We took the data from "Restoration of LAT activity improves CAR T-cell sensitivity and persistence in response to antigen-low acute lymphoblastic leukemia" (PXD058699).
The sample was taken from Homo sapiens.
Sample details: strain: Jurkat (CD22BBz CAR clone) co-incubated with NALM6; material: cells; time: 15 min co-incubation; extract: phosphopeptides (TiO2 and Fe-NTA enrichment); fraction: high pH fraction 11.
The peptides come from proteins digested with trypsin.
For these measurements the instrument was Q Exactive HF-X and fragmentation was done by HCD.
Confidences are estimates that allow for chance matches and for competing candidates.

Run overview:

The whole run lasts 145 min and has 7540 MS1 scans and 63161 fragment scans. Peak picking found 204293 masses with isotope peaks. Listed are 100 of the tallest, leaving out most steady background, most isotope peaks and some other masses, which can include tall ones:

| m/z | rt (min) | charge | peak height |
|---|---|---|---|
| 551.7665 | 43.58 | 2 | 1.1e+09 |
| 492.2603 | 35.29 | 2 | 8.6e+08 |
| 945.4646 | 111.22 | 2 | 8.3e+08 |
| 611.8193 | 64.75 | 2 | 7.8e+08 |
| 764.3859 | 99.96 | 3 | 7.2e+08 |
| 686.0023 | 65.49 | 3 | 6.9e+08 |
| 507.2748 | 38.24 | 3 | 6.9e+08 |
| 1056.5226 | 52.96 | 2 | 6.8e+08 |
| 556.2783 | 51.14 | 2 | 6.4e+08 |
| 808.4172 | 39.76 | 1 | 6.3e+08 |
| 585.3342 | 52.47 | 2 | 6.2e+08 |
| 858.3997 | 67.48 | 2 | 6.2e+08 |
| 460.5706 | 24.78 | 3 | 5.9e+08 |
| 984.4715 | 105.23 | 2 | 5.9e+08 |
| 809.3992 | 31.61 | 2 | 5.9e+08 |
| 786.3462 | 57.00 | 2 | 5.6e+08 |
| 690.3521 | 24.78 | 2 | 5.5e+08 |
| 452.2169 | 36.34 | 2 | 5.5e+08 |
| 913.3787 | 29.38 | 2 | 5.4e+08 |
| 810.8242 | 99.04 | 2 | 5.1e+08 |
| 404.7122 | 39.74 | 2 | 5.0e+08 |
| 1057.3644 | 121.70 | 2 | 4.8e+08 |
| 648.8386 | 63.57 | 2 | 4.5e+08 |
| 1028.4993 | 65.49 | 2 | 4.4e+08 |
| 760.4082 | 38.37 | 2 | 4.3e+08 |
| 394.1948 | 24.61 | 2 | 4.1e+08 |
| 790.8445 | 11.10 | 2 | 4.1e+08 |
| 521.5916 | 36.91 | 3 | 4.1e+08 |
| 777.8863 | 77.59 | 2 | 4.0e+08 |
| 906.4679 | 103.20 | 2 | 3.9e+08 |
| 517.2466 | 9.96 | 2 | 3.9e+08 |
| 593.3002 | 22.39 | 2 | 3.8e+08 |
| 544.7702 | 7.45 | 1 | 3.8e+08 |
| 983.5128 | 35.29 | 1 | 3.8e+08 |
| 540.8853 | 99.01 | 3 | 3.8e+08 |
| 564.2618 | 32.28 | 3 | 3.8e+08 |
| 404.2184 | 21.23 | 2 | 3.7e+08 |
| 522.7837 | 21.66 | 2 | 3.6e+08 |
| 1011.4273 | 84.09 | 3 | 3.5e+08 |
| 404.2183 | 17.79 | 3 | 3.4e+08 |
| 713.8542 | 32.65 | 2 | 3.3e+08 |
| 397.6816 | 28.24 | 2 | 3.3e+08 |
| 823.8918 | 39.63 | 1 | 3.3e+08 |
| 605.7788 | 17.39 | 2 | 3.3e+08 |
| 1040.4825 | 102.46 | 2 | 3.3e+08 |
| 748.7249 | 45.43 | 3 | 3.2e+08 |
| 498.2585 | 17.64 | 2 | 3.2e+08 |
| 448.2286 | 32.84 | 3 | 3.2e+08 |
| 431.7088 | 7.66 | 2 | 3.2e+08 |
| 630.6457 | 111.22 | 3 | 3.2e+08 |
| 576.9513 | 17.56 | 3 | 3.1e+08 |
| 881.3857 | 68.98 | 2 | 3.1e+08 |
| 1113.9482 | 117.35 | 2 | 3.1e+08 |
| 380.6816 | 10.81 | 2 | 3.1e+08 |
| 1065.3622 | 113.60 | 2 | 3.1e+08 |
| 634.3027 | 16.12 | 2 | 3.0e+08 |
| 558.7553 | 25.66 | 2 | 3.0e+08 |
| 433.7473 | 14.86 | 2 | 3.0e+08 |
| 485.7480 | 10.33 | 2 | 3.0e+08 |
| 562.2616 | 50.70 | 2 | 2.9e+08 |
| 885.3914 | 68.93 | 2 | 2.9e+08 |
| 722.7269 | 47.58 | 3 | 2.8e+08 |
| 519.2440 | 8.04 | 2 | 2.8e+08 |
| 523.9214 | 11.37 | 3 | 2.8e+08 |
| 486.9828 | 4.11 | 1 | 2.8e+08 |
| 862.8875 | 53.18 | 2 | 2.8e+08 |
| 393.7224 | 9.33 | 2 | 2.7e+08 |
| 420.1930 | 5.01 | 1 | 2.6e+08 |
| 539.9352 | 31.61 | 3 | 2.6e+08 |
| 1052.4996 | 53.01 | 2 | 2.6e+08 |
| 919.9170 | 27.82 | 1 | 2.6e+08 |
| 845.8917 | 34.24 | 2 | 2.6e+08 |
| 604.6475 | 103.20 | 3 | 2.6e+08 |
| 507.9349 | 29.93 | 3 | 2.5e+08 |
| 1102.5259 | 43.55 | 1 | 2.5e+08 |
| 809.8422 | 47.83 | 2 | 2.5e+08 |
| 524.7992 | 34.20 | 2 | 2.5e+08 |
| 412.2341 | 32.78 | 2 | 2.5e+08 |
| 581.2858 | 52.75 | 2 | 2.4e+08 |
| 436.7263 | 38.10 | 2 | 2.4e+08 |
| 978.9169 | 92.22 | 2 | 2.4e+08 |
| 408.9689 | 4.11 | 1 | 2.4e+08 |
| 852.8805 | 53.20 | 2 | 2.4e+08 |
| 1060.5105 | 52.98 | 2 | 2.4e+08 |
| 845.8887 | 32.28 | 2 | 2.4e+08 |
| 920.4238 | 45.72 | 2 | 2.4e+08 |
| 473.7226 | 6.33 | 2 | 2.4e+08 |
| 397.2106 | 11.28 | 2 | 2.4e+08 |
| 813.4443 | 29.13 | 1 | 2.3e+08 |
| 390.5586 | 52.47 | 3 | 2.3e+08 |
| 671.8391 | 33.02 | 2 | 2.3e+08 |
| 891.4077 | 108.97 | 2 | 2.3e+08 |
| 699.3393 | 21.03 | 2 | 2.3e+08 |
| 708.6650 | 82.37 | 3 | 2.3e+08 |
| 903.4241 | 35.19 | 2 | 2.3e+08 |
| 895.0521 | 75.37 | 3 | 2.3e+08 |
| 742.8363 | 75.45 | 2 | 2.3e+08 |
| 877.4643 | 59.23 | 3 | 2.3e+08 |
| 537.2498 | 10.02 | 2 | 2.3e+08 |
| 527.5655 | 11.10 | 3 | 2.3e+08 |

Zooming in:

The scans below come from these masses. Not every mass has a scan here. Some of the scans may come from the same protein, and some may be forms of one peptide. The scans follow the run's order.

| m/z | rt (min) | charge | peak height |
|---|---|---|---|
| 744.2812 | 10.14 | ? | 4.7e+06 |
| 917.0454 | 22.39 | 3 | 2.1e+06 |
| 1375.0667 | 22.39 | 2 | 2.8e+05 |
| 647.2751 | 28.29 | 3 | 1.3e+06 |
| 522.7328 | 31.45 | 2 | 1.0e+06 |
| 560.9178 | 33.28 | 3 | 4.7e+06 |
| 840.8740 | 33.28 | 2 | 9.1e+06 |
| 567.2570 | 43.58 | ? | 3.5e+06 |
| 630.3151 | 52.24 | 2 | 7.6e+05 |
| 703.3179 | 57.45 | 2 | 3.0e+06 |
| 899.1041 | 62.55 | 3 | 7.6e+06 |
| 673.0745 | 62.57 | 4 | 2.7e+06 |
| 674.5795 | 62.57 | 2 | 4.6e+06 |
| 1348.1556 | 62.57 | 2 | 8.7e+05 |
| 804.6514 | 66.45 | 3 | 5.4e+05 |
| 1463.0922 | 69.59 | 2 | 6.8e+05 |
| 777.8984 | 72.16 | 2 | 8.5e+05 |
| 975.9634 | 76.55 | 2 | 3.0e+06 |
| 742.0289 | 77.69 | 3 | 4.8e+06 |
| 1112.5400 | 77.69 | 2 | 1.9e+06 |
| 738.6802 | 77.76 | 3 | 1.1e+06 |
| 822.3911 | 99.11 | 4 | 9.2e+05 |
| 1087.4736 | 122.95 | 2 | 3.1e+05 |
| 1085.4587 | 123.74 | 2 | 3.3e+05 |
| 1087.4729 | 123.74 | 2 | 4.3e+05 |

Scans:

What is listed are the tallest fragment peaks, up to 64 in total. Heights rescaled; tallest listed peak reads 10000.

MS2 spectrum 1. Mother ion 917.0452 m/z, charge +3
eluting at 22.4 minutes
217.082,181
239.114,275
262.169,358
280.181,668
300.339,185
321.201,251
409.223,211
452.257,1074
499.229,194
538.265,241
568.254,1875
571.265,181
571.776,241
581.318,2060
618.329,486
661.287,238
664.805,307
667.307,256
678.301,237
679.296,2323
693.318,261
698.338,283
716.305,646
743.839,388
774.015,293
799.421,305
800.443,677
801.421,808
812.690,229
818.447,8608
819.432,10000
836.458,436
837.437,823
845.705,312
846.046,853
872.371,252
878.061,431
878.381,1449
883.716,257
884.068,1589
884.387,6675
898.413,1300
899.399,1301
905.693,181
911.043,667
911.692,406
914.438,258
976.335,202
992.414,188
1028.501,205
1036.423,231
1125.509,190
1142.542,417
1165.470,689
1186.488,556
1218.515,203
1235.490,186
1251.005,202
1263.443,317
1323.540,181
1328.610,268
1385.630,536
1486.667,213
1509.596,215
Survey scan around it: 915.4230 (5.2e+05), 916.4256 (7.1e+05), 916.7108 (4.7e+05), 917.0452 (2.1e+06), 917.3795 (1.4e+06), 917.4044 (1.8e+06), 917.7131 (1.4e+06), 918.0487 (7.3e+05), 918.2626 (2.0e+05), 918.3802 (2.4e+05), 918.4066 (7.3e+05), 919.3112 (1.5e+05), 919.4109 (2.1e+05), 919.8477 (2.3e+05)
Fragment matches: 217.082: b2; 262.169: y2-H2O; 280.181: y2; 409.223: y3; 538.265: y4; 571.776: y9(2+); 664.805: y11(2+); 667.307: y5; 693.318: y12(2+); 743.839: y13(2+); 799.421: y6; 878.381: y16-H2O(2+); 884.387: precursor-H3PO4(3+); 911.043: precursor-H2O(3+); 976.335: b8; 1028.501: y8; 1036.423: b10-H3PO4; 1125.509: y9-NH3; 1142.542: y9; 1165.470: b11-H3PO4; 1186.488: b22-H3PO4(2+); 1235.490: b22(2+); 1251.005: b23-H3PO4(2+); 1263.443: b11; 1323.540: b13-H3PO4; 1328.610: y11; 1385.630: y12; 1486.667: y13; 1509.596: b15-H3PO4
Putative peptide: DTDS[Phospho]DR[Label:13C(6)]EAGTETGGENNDK[Label:2H(4)]EEEEK[Label:2H(4)] (fairly confident, 90%); alternatively DT[Phospho]DSDR[Label:13C(6)]EAGTETGGENNDK[Label:2H(4)]EEEEK[Label:2H(4)] (doubtful, 5%)
Localization is not certain.
Source protein: Histone-lysine N-methyltransferase EZH2 (EZH2, Q15910)

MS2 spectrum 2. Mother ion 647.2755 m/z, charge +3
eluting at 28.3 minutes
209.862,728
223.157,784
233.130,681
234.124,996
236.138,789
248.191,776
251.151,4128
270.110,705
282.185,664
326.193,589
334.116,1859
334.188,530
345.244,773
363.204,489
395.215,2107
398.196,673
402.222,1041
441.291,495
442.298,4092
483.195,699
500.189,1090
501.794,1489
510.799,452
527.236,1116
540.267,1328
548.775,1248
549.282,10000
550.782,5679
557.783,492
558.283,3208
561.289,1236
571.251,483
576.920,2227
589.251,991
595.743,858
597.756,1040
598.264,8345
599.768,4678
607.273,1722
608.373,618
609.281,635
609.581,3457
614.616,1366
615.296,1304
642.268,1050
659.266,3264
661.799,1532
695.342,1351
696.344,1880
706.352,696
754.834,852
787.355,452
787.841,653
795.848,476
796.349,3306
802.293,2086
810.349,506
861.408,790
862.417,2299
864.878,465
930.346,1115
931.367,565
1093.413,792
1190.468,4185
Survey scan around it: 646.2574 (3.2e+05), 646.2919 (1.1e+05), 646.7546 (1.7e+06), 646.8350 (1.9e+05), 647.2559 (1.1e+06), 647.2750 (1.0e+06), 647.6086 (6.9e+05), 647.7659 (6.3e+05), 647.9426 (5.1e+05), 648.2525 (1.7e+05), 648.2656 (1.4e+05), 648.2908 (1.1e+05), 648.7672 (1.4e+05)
Fragment matches: 223.157: a2; 251.151: b2; 334.188: b3-H3PO4; 398.196: y3; 527.236: y4; 595.743: y9(2+); 609.581: y14(3+); 614.616: precursor-H3PO4(3+); 642.268: y5; 661.799: y10(2+); 754.834: y12(2+); 796.349: y13-H3PO4(2+); 802.293: y6; 864.878: y14-H3PO4(2+); 930.346: y7; 1093.413: y8; 1190.468: y9
Putative peptide: IHT[Phospho]GEK[Label:2H(4)]PYQC[Carbamidomethyl]DEC[Carbamidomethyl]GR[Label:13C(6)] (confident, 99%)
Source protein: Zinc finger protein 22 (ZNF22, P17026)

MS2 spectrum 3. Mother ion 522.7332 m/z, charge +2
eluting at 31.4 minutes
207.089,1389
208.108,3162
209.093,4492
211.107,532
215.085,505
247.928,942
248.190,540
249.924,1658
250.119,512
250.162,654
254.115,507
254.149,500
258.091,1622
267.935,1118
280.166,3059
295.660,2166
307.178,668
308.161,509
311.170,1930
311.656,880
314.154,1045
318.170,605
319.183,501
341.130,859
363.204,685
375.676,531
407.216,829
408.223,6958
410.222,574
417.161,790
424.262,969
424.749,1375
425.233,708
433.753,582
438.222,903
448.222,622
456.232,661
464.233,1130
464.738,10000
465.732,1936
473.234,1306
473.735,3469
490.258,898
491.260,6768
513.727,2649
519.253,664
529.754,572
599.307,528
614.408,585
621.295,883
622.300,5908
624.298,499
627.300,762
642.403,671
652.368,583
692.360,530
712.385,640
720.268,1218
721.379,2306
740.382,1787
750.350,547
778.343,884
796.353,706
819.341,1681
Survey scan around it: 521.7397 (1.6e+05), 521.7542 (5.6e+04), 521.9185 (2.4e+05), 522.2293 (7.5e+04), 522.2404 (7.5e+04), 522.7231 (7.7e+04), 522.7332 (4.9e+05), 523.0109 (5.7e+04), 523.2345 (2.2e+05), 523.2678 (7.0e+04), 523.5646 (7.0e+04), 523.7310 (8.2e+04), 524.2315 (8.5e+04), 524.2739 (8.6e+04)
Fragment matches: 208.108: b2-H2O; 209.093: b2-NH3; 258.091: internal PC[Carbamidomethyl]; 307.178: b3-H2O; 308.161: b3-NH3; 311.170: y2; 311.656: y5-H3PO4(2+); 408.223: y3; 438.222: b4-H2O; 456.232: b4; 473.735: precursor-H3PO4(2+); 491.260: y4-H3PO4; 513.727: precursor-H2O(2+); 622.300: y5-H3PO4; 720.268: y5; 721.379: y6-H3PO4; 796.353: b7-H3PO4; 819.341: y6
Putative peptide: QPVMT[Phospho]PC[Carbamidomethyl]K[Label:2H(4)] (confident, 99%)
Source protein: Mitotic checkpoint serine/threonine-protein kinase BUB1 beta (BUB1B, O60566)

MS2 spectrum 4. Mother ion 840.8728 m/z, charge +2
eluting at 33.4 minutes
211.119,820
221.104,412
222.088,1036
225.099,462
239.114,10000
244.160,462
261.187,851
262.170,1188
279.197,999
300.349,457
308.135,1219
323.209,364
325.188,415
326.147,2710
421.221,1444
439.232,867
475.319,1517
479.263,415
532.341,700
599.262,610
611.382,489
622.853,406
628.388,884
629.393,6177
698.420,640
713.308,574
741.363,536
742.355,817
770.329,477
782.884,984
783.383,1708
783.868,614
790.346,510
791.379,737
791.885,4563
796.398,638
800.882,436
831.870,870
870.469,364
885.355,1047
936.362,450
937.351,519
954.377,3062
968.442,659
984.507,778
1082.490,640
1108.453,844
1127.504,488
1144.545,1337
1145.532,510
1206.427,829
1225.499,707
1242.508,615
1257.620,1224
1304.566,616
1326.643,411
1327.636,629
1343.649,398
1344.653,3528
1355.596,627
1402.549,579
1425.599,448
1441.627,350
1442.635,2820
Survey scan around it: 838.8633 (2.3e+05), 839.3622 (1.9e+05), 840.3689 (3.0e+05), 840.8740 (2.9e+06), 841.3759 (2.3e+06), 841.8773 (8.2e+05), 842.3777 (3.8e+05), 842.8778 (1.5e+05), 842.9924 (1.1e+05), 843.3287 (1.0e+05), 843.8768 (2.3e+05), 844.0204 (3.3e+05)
Fragment matches: 211.119: a2; 221.104: b2-H2O; 225.099: internal HS; 239.114: b2; 261.187: y2-H2O; 262.170: y2-NH3; 279.197: y2; 308.135: b3-H2O; 325.188: internal PVQ; 326.147: b3; 421.221: b4-H2O; 439.232: b4; 475.319: y4; 479.263: internal PGPVQ; 532.341: y5; 599.262: b5; 629.393: y6; 698.420: y7-H3PO4; 713.308: b6; 741.363: y14-H3PO4(2+); 770.329: b7; 790.346: y14(2+); 791.885: precursor-H3PO4(2+); 796.398: y7; 831.870: precursor-H2O(2+); 870.469: y9-H3PO4; 885.355: b8; 954.377: b9-H3PO4; 968.442: y9; 984.507: y10-H3PO4; 1082.490: y10; 1108.453: b11-H3PO4; 1144.545: y11-H3PO4; 1206.427: b11; 1225.499: y11-NH3; 1242.508: y11; 1257.620: y12-H3PO4; 1304.566: b13-H3PO4; 1344.653: y13-H3PO4; 1355.596: y12; 1402.549: b13; 1425.599: y13-NH3; 1442.635: y13
Putative peptide: THSLC[Carbamidomethyl]NGDS[Phospho]PGPVQK[Label:2H(4)] (confident, 99%)
Source protein: Kazrin (KAZN, Q674X7)

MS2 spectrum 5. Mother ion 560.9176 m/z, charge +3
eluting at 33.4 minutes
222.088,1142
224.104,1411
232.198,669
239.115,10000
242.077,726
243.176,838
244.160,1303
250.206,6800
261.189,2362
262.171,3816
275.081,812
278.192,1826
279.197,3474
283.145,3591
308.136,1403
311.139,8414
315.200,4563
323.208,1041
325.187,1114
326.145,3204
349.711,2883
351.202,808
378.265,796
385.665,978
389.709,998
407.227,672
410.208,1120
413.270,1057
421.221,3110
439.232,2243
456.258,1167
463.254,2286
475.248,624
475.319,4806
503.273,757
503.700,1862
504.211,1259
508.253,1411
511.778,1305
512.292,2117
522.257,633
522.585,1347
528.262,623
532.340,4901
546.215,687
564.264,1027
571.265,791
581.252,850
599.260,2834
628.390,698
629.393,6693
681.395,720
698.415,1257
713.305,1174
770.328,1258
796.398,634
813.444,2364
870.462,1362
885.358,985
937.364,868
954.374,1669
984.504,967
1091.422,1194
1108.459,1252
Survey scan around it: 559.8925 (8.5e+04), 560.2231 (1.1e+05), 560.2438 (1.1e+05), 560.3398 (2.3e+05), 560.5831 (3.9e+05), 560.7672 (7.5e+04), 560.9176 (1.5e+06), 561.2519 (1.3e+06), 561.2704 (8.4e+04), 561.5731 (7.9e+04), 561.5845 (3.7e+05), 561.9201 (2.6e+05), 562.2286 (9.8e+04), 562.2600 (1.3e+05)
The same neutral mass as scan 4, in a different charge state and at about the same time. Shared peaks include scan 4's b6, b7, b8, y2, y4, y5, y6 and y7.
Fragment matches: 239.115: b2; 261.189: y2-H2O; 262.171: y2-NH3; 275.081: internal C[Carbamidomethyl]N; 279.197: y2; 308.136: b3-H2O; 315.200: y6(2+); 325.187: internal PVQ; 326.145: b3; 349.711: y7-H3PO4(2+); 351.202: internal PGPV; 378.265: y3; 385.665: b7(2+); 407.227: y8-H3PO4(2+); 421.221: b4-H2O; 439.232: b4; 475.319: y4; 528.262: precursor-H3PO4(3+); 532.340: y5; 571.265: a5; 581.252: b5-H2O; 599.260: b5; 629.393: y6; 698.415: y7-H3PO4; 713.305: b6; 770.328: b7; 796.398: y7; 813.444: y8-H3PO4; 870.462: y9-H3PO4; 885.358: b8; 954.374: b9-H3PO4; 984.504: y10-H3PO4; 1108.459: b11-H3PO4
Putative peptide: THSLC[Carbamidomethyl]NGDS[Phospho]PGPVQK[Label:2H(4)] (confident, 99%)
Source protein: Kazrin (KAZN, Q674X7)

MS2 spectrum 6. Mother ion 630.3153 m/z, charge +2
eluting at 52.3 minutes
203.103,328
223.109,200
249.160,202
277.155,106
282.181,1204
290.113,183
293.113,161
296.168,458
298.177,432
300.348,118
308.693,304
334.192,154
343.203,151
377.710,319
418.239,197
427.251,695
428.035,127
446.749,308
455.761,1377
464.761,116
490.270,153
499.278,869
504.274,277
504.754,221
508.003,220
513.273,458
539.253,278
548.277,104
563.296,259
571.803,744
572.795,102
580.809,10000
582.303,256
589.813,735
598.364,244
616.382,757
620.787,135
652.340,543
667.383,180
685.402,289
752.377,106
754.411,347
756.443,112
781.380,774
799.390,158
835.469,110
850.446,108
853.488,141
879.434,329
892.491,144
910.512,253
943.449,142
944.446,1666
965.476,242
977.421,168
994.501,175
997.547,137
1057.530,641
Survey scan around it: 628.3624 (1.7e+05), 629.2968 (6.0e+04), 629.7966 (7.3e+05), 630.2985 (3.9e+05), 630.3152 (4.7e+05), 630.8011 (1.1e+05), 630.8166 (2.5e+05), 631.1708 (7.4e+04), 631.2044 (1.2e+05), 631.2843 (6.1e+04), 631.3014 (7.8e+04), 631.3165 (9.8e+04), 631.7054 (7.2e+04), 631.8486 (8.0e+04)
Fragment matches: 203.103: b2; 296.168: y2; 298.177: b3-H2O; 539.253: y4; 652.340: y5; 781.380: y6; 944.446: y7; 1057.530: y8
Putative peptide: TTIYEIQDDR[Label:13C(6)] (confident, 99%)
Source protein: Gamma-interferon-inducible protein 16 (IFI16, Q16666)

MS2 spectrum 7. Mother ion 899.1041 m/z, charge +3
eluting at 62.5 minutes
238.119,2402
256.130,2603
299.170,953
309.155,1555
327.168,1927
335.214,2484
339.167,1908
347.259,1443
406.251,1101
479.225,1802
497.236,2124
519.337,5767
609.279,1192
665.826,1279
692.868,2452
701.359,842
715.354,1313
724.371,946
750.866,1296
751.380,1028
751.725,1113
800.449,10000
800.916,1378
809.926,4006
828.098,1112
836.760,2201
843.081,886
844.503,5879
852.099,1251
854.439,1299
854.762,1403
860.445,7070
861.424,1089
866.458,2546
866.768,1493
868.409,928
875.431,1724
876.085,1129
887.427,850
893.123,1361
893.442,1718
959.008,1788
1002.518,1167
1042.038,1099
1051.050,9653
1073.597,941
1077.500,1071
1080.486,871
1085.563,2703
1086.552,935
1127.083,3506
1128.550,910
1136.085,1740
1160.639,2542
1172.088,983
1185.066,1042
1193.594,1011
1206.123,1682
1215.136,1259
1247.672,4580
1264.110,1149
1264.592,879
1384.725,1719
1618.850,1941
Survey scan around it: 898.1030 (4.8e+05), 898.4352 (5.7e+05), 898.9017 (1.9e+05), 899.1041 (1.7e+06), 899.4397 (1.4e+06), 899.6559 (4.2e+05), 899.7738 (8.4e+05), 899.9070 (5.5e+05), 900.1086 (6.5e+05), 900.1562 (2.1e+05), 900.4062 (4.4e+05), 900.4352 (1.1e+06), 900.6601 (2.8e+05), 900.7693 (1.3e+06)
Fragment matches: 238.119: b3-H2O; 256.130: b3; 299.170: a4; 309.155: b4-H2O; 327.168: b4; 335.214: y3; 406.251: y4; 497.236: b6-H3PO4; 519.337: y5; 692.868: y13(2+); 800.916: y15-H2O(2+); 809.926: y15(2+); 844.503: y8; 866.458: y16(2+); 875.431: y25(3+); 959.008: y18(2+); 1002.518: y19(2+); 1042.038: y20-H2O(2+); 1051.050: y20(2+); 1073.597: y10; 1080.486: b21-NH3(2+); 1085.563: y21-H3PO4(2+); 1136.085: y22-H3PO4(2+); 1160.639: y11; 1185.066: y22(2+); 1247.672: y12; 1264.110: y24(2+); 1384.725: y13; 1618.850: y15
Putative peptide: APSATS[Phospho]PSGQLPHHSSTQPLDLAPGR[Label:13C(6)] (confident, 98%)
Source protein: Ataxin-1-like (ATXN1L, P0C7T5)

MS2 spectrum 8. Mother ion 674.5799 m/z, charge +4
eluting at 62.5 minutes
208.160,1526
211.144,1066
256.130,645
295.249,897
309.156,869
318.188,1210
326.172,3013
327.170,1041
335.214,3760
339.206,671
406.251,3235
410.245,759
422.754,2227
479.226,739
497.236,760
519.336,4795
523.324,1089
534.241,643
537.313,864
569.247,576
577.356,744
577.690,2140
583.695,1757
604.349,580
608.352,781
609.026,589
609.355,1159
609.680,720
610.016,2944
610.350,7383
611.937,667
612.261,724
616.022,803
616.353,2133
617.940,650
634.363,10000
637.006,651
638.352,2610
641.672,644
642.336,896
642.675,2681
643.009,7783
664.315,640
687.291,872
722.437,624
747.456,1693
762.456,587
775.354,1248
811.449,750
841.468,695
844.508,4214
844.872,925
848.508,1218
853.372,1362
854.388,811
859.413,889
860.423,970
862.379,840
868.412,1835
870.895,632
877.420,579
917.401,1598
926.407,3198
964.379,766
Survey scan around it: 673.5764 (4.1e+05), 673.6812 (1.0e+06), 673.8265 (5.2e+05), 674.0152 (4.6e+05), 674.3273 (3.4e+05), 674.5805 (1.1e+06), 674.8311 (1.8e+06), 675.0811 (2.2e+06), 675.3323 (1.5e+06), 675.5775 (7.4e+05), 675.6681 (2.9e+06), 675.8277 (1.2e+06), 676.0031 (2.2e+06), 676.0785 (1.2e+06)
Same neutral mass as scan 7, at another charge and at about the same time. Shared peaks include scan 7's b3, b4, y3, y4, y5 and y8.
Fragment matches: 211.144: internal LP; 256.130: b3; 309.156: b4-H2O; 318.188: y3-NH3; 326.172: internal PLD; 327.170: b4; 335.214: y3; 339.206: internal QLP; 406.251: y4; 422.754: y8(2+); 497.236: b6-H3PO4; 519.336: y5; 537.313: y10(2+); 616.353: y6-H2O; 617.940: b18(3+); 634.363: y6; 844.508: y8; 853.372: b17-H2O(2+); 862.379: b17(2+); 877.420: b18-H3PO4(2+); 917.401: b18-H2O(2+); 926.407: b18(2+); 964.379: b10
Putative peptide: APSATS[Phospho]PSGQLPHHSSTQPLDLAPGR[Label:13C(6)] (leaning, 65%); alternatively APSATSPS[Phospho]GQLPHHSSTQPLDLAPGR[Label:13C(6)] (doubtful, 10%); alternatively APSAT[Phospho]SPSGQLPHHSSTQPLDLAPGR[Label:13C(6)] (doubtful, 5%)
Localization is not certain.
Source protein: Ataxin-1-like (ATXN1L, P0C7T5), if the peptide is right

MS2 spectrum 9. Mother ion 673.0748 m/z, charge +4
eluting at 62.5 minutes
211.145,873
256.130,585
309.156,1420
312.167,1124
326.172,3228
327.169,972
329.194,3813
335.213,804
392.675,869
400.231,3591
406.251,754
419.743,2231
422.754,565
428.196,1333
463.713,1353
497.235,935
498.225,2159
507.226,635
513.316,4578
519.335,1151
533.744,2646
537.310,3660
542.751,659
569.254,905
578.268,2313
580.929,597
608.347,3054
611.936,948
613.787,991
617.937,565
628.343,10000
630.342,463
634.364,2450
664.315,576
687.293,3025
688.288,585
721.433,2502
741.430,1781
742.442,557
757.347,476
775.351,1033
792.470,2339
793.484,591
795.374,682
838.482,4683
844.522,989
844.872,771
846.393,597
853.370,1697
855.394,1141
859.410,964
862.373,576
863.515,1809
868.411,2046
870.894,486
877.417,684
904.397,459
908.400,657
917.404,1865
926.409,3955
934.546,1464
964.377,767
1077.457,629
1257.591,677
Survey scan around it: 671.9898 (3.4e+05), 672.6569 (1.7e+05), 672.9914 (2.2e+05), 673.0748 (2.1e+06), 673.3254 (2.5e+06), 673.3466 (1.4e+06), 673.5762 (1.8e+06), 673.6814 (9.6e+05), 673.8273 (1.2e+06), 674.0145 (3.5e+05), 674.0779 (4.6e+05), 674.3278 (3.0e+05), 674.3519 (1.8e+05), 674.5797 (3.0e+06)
Relative to scan 7, the neutral mass is about 6.02 Da lighter. The peaks in common include scan 7's b3 and b4. Shifted by that mass: that scan's y3 to 329.194, y4 to 400.231, y5 to 513.316, y8 to 838.482.
Fragment matches: 211.145: internal LP; 256.130: b3; 309.156: b4-H2O; 312.167: y3-NH3; 326.172: internal PLD; 327.169: b4; 329.194: y3; 400.231: y4; 419.743: y8(2+); 497.235: b6-H3PO4; 513.316: y5; 617.937: b18(3+); 628.343: y6; 741.430: y7; 838.482: y8; 853.370: b17-H2O(2+); 862.373: b17(2+); 877.417: b18-H3PO4(2+); 917.404: b18-H2O(2+); 926.409: b18(2+); 964.377: b10; 1077.457: b11
Putative peptide: APSATS[Phospho]PSGQLPHHSSTQPLDLAPGR (leaning, 65%); alternatively APSATSPS[Phospho]GQLPHHSSTQPLDLAPGR (doubtful, 15%); alternatively APSAT[Phospho]SPSGQLPHHSSTQPLDLAPGR (doubtful, 5%)
Localization is not certain.
Source protein: Ataxin-1-like (ATXN1L, P0C7T5)

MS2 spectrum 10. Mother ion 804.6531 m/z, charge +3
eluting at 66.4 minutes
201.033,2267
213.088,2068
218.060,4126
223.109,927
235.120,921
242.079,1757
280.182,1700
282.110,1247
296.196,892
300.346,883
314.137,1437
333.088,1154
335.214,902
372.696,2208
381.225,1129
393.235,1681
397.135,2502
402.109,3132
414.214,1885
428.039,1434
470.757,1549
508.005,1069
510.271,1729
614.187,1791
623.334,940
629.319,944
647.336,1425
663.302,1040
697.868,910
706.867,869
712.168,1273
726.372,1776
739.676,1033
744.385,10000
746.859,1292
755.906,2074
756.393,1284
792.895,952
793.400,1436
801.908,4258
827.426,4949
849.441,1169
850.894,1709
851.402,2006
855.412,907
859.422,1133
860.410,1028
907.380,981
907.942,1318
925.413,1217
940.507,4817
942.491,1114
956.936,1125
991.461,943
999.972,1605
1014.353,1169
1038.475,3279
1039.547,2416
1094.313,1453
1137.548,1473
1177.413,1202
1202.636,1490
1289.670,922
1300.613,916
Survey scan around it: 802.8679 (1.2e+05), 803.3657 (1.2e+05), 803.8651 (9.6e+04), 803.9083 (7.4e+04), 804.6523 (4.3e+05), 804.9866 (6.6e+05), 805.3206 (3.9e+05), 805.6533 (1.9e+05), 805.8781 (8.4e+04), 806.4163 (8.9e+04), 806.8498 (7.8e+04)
Fragment matches: 213.088: internal PD; 218.060: b2; 235.120: internal PH; 280.182: y2; 314.137: internal PDT; 333.088: b3; 372.696: y6(2+); 402.109: b4-H3PO4; 414.214: y7-H3PO4(2+); 470.757: y8-H3PO4(2+); 510.271: y4; 614.187: b6-H3PO4; 629.319: y5-H2O; 647.336: y5; 663.302: internal PDTSYV; 712.168: b6; 726.372: y6-H2O; 744.385: y6; 801.908: y14-H3PO4(2+); 827.426: y7-H3PO4; 850.894: y14(2+); 851.402: y14(2+) isotope; 859.422: y15-H3PO4(2+); 907.380: y7-H2O; 907.942: y16-H3PO4(2+); 925.413: y7; 940.507: y8-H3PO4; 956.936: y16(2+); 1014.353: b10-H3PO4; 1038.475: y8; 1094.313: b10-H2O; 1137.548: y9; 1177.413: b11-H3PO4; 1202.636: y10-H3PO4; 1289.670: y11-H3PO4; 1300.613: y10
Putative peptide: GC[Carbamidomethyl]DS[Phospho]PDPDTSYVLT[Phospho]PHTEEK[Label:2H(4)] (confident, 99%)
Source protein: Myocyte-specific enhancer factor 2A (MEF2A, Q02078)

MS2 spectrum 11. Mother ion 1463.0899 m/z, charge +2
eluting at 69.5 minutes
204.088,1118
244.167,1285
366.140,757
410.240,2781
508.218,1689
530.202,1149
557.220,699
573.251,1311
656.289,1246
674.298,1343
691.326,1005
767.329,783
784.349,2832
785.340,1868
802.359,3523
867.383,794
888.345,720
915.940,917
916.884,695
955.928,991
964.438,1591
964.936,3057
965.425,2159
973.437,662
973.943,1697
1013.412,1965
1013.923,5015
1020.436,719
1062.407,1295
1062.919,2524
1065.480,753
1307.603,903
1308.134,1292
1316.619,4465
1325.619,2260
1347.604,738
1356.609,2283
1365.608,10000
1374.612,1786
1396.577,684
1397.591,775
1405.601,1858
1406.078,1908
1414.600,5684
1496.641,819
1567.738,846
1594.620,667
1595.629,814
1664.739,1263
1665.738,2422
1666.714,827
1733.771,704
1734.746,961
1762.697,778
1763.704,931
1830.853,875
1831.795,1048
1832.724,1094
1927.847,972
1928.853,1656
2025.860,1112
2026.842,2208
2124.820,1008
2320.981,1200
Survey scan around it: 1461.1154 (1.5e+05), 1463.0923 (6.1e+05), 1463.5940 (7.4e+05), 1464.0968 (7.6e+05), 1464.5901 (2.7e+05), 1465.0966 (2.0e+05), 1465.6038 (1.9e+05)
Fragment matches: 244.167: y2; 410.240: y4-H3PO4; 508.218: y4; 530.202: internal PPS[Phospho]PA; 573.251: b5; 656.289: b6-H2O; 674.298: b6; 784.349: b7-H2O; 785.340: b7-NH3; 802.359: b7; 888.345: y7; 1013.412: y20-H3PO4(2+); 1062.407: y20(2+); 1065.480: b10-H3PO4; 1496.641: y15-H3PO4; 1594.620: y15; 1595.629: y15 isotope; 1664.739: y17-H3PO4; 1665.738: y17-H3PO4 isotope; 1762.697: y17; 1763.704: y17 isotope; 2025.860: y20-H3PO4
Putative peptide: VSEEQTQPPS[Phospho]PAGAGMSTAMGRS[Phospho]PS[Phospho]PK (leaning, 80%)
Source protein: Gamma-interferon-inducible protein 16 (IFI16, Q16666), if the peptide is right

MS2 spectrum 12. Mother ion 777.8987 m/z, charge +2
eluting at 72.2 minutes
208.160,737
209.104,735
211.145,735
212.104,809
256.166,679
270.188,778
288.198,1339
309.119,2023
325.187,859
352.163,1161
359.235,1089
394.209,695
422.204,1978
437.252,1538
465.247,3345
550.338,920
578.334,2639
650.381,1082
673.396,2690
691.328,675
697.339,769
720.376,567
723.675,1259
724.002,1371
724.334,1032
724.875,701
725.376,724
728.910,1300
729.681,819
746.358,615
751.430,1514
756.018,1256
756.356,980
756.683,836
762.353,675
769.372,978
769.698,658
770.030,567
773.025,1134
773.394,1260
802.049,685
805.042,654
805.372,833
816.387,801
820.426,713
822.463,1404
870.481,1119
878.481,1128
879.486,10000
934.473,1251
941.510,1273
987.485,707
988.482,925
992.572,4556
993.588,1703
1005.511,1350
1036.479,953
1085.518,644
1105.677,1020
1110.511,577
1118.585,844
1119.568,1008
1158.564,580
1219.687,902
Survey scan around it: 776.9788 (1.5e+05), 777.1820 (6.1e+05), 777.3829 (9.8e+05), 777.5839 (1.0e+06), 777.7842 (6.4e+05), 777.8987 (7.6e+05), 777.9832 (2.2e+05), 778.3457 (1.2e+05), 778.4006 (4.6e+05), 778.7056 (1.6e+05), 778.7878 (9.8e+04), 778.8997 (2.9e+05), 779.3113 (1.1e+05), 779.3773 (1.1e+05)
Fragment matches: 208.160: y2; 325.187: internal PNL; 352.163: b4-H3PO4; 465.247: b5-H3PO4; 578.334: b6-H3PO4; 650.381: y7; 728.910: precursor-H3PO4(2+); 751.430: y8; 822.463: y9; 879.486: y10; 992.572: y11; 1219.687: y13
Putative peptide: AS[Phospho]PNLIGATGANSLGK[Label:2H(4)] (confident, 99%)
Source protein: Myocyte-specific enhancer factor 2A (MEF2A, Q02078)

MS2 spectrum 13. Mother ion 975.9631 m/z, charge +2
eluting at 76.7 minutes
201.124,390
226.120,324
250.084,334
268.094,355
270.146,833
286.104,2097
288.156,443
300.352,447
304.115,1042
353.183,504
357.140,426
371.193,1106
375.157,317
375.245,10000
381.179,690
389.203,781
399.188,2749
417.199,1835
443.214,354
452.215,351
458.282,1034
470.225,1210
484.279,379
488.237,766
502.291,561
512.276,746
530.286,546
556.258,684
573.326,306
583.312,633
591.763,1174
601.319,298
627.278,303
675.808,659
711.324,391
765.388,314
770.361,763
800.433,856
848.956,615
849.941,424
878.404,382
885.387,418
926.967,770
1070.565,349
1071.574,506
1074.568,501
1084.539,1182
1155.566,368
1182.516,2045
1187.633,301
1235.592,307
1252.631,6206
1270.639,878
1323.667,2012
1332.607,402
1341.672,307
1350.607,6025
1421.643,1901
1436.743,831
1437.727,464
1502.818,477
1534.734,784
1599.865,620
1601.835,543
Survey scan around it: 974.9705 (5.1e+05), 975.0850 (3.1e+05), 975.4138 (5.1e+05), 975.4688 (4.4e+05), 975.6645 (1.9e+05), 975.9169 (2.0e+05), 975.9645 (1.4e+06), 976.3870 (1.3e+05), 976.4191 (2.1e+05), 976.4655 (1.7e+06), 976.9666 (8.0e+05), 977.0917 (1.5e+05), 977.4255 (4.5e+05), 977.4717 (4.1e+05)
Fragment matches: 201.124: internal SI; 270.146: internal SSI-H2O; 286.104: b3-H2O; 288.156: internal SSI; 304.115: b3; 375.245: y3; 389.203: a4; 399.188: b4-H2O; 417.199: b4; 458.282: y4-H3PO4; 502.291: a5; 512.276: b5-H2O; 530.286: b5; 556.258: y4; 573.326: a6; 583.312: b6-H2O; 591.763: y10(2+); 601.319: b6; 627.278: y11(2+); 675.808: y12(2+); 711.324: y13(2+); 770.361: y6; 885.387: y7; 926.967: precursor-H3PO4(2+); 1084.539: y10-H3PO4; 1155.566: y11-H3PO4; 1182.516: y10; 1252.631: y12-H3PO4; 1323.667: y13-H3PO4; 1332.607: y12-H2O; 1350.607: y12; 1421.643: y13; 1436.743: y14-H3PO4; 1534.734: y14
Putative peptide: ESSIIAPAPAEDVDT[Phospho]PPR[Label:13C(6)] (confident, 99%)
Source protein: Histone-lysine N-methyltransferase EZH2 (EZH2, Q15910)

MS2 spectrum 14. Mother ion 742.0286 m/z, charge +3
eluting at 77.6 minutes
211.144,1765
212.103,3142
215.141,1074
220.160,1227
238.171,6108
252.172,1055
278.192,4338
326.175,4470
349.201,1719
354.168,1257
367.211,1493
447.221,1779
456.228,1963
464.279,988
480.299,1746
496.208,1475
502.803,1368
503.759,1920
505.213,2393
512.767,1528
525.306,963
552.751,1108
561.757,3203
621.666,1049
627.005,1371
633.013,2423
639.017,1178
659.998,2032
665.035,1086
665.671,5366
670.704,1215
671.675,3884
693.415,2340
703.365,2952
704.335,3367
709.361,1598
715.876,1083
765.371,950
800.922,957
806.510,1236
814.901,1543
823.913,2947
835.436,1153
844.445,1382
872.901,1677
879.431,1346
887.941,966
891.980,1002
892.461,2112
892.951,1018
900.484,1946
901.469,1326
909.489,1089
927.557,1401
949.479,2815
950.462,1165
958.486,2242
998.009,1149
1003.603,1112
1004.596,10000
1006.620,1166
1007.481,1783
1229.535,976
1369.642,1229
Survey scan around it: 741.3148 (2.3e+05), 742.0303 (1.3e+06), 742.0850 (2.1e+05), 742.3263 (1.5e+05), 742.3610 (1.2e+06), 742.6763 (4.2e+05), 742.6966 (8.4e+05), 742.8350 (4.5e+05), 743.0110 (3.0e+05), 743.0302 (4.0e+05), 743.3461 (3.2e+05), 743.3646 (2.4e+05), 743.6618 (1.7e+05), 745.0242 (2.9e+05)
Fragment matches: 211.144: b2; 220.160: y2-H2O; 238.171: y2; 349.201: y3-H2O; 367.211: y3; 480.299: y4; 502.803: y9(2+); 525.306: internal PTINV; 561.757: b10-H3PO4(2+); 693.415: y6; 704.335: y18(3+); 709.361: precursor-H3PO4(3+); 800.922: y14-H3PO4(2+); 806.510: y7; 823.913: b15-H3PO4(2+); 844.445: y15-H3PO4(2+); 872.901: b15(2+); 901.469: y16-H3PO4(2+); 950.462: y16(2+); 958.486: y17-H3PO4(2+); 1004.596: y9; 1007.481: y17(2+)
Putative peptide: LPNNSSR[Label:13C(6)]PS[Phospho]T[Phospho]PTINVLESK[Label:2H(4)] (doubtful, 35%); alternatively LPNNSS[Phospho]R[Label:13C(6)]PST[Phospho]PTINVLESK[Label:2H(4)] (doubtful, 30%); alternatively LPNNSS[Phospho]R[Label:13C(6)]PS[Phospho]TPTINVLESK[Label:2H(4)] (doubtful, 20%)
Localization is not certain.
Source protein: Histone-lysine N-methyltransferase EZH2 (EZH2, Q15910)

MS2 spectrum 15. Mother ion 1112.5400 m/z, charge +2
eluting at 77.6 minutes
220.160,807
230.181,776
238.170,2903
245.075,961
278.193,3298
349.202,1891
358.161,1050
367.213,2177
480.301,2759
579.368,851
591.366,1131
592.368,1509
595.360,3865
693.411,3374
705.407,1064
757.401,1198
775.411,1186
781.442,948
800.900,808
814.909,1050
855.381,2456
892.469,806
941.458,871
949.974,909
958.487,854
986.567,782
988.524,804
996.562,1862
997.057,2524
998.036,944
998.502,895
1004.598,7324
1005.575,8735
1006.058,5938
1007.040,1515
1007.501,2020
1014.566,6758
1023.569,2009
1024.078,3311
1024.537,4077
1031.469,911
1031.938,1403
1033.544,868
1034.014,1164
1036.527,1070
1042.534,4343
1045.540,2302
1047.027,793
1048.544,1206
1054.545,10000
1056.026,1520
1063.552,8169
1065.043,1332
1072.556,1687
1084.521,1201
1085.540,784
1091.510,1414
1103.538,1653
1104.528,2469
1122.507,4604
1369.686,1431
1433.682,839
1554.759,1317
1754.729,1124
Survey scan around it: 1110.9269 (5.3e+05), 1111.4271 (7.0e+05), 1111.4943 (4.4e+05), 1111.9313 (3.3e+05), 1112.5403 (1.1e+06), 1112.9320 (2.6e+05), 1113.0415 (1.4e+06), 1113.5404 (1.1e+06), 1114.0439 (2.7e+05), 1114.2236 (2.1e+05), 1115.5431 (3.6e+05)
Fragment matches: 220.160: y2-H2O; 238.170: y2; 349.202: y3-H2O; 367.213: y3; 480.301: y4; 579.368: y5; 693.411: y6; 757.401: b7-H3PO4; 855.381: b7; 941.458: y16-H2O(2+); 958.487: y17-H3PO4(2+); 986.567: y9-H2O; 1004.598: y9; 1063.552: precursor-H3PO4(2+); 1103.538: precursor-H2O(2+); 1122.507: b10-H3PO4; 1369.686: y12; 1433.682: b13-H3PO4
Putative peptide: LPNNS[Phospho]SR[Label:13C(6)]PST[Phospho]PTINVLESK[Label:2H(4)] (doubtful, 35%); alternatively LPNNSS[Phospho]R[Label:13C(6)]PST[Phospho]PTINVLESK[Label:2H(4)] (doubtful, 30%); alternatively LPNNSS[Phospho]R[Label:13C(6)]PS[Phospho]TPTINVLESK[Label:2H(4)] (doubtful, 10%); alternatively LPNNS[Phospho]SR[Label:13C(6)]PS[Phospho]TPTINVLESK[Label:2H(4)] (doubtful, 10%)
Localization is not certain.
Source protein: Histone-lysine N-methyltransferase EZH2 (EZH2, Q15910)

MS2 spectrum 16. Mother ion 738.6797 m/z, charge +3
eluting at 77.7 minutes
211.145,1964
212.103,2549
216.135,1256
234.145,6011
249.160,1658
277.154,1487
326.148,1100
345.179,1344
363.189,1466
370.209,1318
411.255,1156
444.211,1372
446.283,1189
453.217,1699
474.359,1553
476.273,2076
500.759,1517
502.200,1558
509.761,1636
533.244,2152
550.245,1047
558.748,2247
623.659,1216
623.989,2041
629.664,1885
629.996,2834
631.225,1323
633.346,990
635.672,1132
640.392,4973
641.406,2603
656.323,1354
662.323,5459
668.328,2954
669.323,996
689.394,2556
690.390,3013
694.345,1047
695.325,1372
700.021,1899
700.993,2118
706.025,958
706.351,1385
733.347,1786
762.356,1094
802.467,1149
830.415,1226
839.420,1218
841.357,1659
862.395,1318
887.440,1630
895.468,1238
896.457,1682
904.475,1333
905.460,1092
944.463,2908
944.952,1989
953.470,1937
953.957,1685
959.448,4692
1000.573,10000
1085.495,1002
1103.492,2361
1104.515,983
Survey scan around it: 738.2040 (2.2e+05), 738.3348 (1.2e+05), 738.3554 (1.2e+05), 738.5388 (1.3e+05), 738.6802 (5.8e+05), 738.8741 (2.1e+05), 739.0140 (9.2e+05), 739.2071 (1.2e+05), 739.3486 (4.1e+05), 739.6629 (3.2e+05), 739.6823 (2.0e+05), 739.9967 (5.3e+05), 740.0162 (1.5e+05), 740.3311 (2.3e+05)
Fragment matches: 211.145: b2; 216.135: y2-H2O; 234.145: y2; 326.148: internal PNN; 345.179: y3-H2O; 363.189: y3; 476.273: y4; 558.748: b10-H3PO4(2+); 706.025: precursor-H3PO4(3+); 802.467: y7; 839.420: y15-H3PO4(2+); 953.470: y17-H3PO4(2+); 1000.573: y9
Putative peptide: LPNNS[Phospho]SRPST[Phospho]PTINVLESK (doubtful, 20%); alternatively LPNNSSRPS[Phospho]T[Phospho]PTINVLESK (doubtful, 20%); alternatively LPNNSS[Phospho]RPST[Phospho]PTINVLESK (doubtful, 20%); alternatively LPNNS[Phospho]SRPS[Phospho]TPTINVLESK (doubtful, 10%)
Localization is not certain.
Source protein: Histone-lysine N-methyltransferase EZH2 (EZH2, Q15910), if the peptide is right

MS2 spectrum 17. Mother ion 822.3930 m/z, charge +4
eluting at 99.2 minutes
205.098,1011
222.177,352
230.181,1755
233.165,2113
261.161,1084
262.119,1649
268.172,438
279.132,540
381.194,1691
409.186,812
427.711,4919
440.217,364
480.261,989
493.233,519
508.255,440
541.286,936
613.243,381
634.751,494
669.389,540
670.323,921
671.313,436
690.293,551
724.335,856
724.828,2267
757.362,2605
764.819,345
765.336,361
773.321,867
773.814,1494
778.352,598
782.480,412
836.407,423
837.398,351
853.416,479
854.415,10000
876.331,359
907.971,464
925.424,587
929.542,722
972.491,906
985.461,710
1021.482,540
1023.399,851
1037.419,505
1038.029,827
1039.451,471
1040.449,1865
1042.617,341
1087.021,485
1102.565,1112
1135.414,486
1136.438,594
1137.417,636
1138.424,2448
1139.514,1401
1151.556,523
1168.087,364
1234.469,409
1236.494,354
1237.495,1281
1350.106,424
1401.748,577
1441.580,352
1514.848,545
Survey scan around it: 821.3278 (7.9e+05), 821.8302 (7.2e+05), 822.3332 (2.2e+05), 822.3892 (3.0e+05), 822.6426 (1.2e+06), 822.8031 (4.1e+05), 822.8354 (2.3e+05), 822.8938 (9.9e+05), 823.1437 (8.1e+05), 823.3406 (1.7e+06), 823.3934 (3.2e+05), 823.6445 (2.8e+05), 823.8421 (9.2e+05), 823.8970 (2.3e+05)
Fragment matches: 230.181: internal PK[Label:2H(4)]; 233.165: a2; 261.161: b2; 268.172: y2; 427.711: y7(2+); 440.217: internal PNLD; 493.233: y8(2+); 541.286: y4; 669.389: internal PK[Label:2H(4)]PNLD; 670.323: y5; 757.362: y6; 836.407: y7-H2O; 837.398: y7-NH3; 854.415: y7; 929.542: b8; 985.461: y8; 1042.617: b9; 1087.021: b18(2+); 1102.565: b19-H3PO4(2+); 1151.556: b19(2+); 1168.087: b20-H3PO4(2+); 1401.748: b12; 1514.848: b13
Putative peptide: IFPK[Label:2H(4)]PNLDITEEIK[Label:2H(4)]EDS[Phospho]DEMPSEC[Carbamidomethyl]ISR[Label:13C(6)] (fairly confident, 90%); alternatively IFPK[Label:2H(4)]PNLDIT[Phospho]EEIK[Label:2H(4)]EDSDEMPSEC[Carbamidomethyl]ISR[Label:13C(6)] (doubtful, 5%)
Localization is not certain.
Source protein: RNA-binding region-containing protein 3 (RNPC3, Q96LT9)

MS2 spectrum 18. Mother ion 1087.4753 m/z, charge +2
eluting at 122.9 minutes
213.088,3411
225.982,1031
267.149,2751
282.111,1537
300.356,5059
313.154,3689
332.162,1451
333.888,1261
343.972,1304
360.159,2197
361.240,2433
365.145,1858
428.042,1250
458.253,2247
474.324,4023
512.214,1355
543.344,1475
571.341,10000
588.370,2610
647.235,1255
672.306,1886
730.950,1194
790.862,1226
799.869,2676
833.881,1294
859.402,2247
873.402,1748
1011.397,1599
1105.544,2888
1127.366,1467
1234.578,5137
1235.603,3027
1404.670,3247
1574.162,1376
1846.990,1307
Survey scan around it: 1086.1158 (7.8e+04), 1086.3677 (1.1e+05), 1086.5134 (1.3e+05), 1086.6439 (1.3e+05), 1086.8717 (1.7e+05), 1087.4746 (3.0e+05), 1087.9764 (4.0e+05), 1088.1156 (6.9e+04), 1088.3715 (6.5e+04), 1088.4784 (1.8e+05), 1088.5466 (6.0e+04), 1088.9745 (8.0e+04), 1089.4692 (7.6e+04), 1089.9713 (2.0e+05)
Fragment matches: 213.088: internal PD; 313.154: y2; 360.159: internal PDF; 361.240: b3; 474.324: b4; 571.341: b5-NH3; 588.370: b5; 647.235: internal PDSSME; 672.306: y5; 1105.544: b10; 1234.578: b11; 1404.670: b13-H3PO4
Putative peptide: K[Label:2H(4)]DILNPDSSMETS[Phospho]PDFFF (leaning, 80%); alternatively K[Label:2H(4)]DILNPDSSMET[Phospho]SPDFFF (doubtful, 5%)
Localization is not certain.
Source protein: Gamma-interferon-inducible protein 16 (IFI16, Q16666)

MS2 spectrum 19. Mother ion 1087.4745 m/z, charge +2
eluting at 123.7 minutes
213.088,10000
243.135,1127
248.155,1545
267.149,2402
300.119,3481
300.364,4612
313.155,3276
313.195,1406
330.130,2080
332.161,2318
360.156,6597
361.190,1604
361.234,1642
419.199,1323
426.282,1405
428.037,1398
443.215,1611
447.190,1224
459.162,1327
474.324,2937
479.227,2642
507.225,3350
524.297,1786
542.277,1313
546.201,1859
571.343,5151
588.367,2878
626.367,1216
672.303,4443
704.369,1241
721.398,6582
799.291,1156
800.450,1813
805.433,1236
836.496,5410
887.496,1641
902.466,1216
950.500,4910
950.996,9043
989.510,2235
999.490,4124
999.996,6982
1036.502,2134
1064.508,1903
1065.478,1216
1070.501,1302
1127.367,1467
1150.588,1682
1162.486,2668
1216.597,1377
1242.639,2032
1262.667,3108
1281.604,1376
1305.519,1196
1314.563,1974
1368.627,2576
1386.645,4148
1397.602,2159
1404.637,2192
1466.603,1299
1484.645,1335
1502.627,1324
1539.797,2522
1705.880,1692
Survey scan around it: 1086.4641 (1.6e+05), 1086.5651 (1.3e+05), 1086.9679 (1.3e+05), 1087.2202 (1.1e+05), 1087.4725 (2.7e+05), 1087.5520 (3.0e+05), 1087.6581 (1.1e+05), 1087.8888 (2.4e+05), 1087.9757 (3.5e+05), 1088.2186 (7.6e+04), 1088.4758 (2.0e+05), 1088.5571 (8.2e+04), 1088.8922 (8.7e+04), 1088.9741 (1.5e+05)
Fragment matches: 248.155: b2; 300.119: internal SPD; 313.155: y2; 360.156: internal PDF; 361.234: b3; 447.190: internal SPDF; 474.324: b4; 507.225: internal PDFF; 571.343: b5-NH3; 588.367: b5; 672.303: y5; 800.450: b7; 1216.597: b11-H3PO4; 1314.563: b11; 1397.602: b12-H2O; 1484.645: b13-H2O; 1502.627: b13
Putative peptide: K[Label:2H(4)]DILNPDS[Phospho]SMETSPDFFF (tentative, 45%); alternatively K[Label:2H(4)]DILNPDSS[Phospho]METSPDFFF (tentative, 45%)
Localization is not certain.
Source protein: Gamma-interferon-inducible protein 16 (IFI16, Q16666)

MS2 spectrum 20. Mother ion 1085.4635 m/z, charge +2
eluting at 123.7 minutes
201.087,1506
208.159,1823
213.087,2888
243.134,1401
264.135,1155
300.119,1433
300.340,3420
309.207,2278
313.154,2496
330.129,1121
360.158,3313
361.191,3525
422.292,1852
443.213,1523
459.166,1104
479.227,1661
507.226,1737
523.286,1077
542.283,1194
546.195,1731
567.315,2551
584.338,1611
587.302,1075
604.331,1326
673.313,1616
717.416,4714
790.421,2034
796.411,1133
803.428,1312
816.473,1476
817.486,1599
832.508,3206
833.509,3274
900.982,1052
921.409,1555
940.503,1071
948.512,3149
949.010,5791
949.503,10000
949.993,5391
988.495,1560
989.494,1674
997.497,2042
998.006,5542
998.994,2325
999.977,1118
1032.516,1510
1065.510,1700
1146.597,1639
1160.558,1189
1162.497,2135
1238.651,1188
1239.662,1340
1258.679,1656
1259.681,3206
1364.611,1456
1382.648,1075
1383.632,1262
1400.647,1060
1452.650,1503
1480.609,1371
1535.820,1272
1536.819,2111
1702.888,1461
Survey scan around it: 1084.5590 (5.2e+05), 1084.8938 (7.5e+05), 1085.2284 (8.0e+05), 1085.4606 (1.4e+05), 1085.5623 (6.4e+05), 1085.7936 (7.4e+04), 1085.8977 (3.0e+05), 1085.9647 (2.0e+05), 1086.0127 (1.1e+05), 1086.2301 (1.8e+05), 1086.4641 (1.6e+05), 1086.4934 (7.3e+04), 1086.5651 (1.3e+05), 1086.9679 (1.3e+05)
Fragment matches: 313.154: y2; 567.315: b5-NH3; 584.338: b5; 796.411: b7; 1400.647: b13-H3PO4; 1480.609: b13-H2O
Putative peptide: KDILNPDS[Phospho]SMETSPDFFF (doubtful, 20%); alternatively KDILNPDSS[Phospho]METSPDFFF (doubtful, 20%); alternatively KDILNPDSSMETS[Phospho]PDFFF (doubtful, 15%); alternatively KDILNPDSSMET[Phospho]SPDFFF (doubtful, 5%)
Localization is not certain.
Source protein: Gamma-interferon-inducible protein 16 (IFI16, Q16666), if the peptide is right

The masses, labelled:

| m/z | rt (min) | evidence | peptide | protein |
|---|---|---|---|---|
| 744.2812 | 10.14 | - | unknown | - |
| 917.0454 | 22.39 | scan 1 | DTDS[Phospho]DR[Label:13C(6)]EAGTETGGENNDK[Label:2H(4)]EEEEK[Label:2H(4)] (site uncertain) | EZH2 |
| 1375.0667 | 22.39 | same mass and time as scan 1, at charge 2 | DTDS[Phospho]DR[Label:13C(6)]EAGTETGGENNDK[Label:2H(4)]EEEEK[Label:2H(4)] (site uncertain) | EZH2 |
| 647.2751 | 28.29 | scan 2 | IHT[Phospho]GEK[Label:2H(4)]PYQC[Carbamidomethyl]DEC[Carbamidomethyl]GR[Label:13C(6)] | ZNF22 |
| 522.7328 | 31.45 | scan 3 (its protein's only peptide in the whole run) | QPVMT[Phospho]PC[Carbamidomethyl]K[Label:2H(4)] | BUB1B (rests on one peptide) |
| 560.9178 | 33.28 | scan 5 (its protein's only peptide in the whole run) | THSLC[Carbamidomethyl]NGDS[Phospho]PGPVQK[Label:2H(4)] | KAZN (rests on one peptide) |
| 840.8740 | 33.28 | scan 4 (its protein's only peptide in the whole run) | THSLC[Carbamidomethyl]NGDS[Phospho]PGPVQK[Label:2H(4)] | KAZN (rests on one peptide) |
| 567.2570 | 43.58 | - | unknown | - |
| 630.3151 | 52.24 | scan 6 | TTIYEIQDDR[Label:13C(6)] | IFI16 |
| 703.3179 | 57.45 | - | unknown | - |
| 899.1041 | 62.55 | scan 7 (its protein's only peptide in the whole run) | APSATS[Phospho]PSGQLPHHSSTQPLDLAPGR[Label:13C(6)] | ATXN1L (rests on one peptide) |
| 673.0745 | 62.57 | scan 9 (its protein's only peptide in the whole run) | APSATS[Phospho]PSGQLPHHSSTQPLDLAPGR (site uncertain) | ATXN1L (rests on one peptide) |
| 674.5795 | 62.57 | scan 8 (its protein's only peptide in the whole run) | APSATS[Phospho]PSGQLPHHSSTQPLDLAPGR[Label:13C(6)] (uncertain) | ATXN1L, if the peptide is right (rests on one peptide) |
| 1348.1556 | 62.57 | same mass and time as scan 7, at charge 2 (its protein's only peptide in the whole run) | APSATS[Phospho]PSGQLPHHSSTQPLDLAPGR[Label:13C(6)] | ATXN1L (rests on one peptide) |
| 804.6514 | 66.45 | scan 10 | GC[Carbamidomethyl]DS[Phospho]PDPDTSYVLT[Phospho]PHTEEK[Label:2H(4)] | MEF2A |
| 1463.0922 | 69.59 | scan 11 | VSEEQTQPPS[Phospho]PAGAGMSTAMGRS[Phospho]PS[Phospho]PK (uncertain) | IFI16, if the peptide is right |
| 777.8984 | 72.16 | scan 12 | AS[Phospho]PNLIGATGANSLGK[Label:2H(4)] | MEF2A |
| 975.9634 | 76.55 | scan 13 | ESSIIAPAPAEDVDT[Phospho]PPR[Label:13C(6)] | EZH2 |
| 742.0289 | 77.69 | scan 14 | LPNNSSR[Label:13C(6)]PS[Phospho]T[Phospho]PTINVLESK[Label:2H(4)] (site uncertain) | EZH2 |
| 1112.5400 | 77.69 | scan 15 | LPNNS[Phospho]SR[Label:13C(6)]PST[Phospho]PTINVLESK[Label:2H(4)] (site uncertain) | EZH2 |
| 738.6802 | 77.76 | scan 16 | LPNNS[Phospho]SRPST[Phospho]PTINVLESK (only a guess) | EZH2, if the peptide is right |
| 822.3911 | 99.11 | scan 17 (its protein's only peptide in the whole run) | IFPK[Label:2H(4)]PNLDITEEIK[Label:2H(4)]EDS[Phospho]DEMPSEC[Carbamidomethyl]ISR[Label:13C(6)] (site uncertain) | RNPC3 (rests on one peptide) |
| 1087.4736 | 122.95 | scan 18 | K[Label:2H(4)]DILNPDSSMETS[Phospho]PDFFF (site uncertain) | IFI16 |
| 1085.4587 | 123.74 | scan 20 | KDILNPDS[Phospho]SMETSPDFFF (only a guess) | IFI16, if the peptide is right |
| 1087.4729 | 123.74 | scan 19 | K[Label:2H(4)]DILNPDS[Phospho]SMETSPDFFF (site uncertain) | IFI16 |

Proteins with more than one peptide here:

- Scans 1, 13, 14 and 15: 3 peptides of Histone-lysine N-methyltransferase EZH2 (EZH2, Q15910). These scans cover residues 358-400 and 473-490 of its 746 residues. Scan 16 may belong here too.
- Scans 6, 18 and 19: 2 peptides of Gamma-interferon-inducible protein 16 (IFI16, Q16666). These scans cover residues 331-340 and 768-785 of its 785 residues. Scans 11 and 20 may belong here too.
- Scans 10 and 12: 2 peptides of Myocyte-specific enhancer factor 2A (MEF2A, Q02078). These scans cover residues 95-114 and 234-249 of its 507 residues.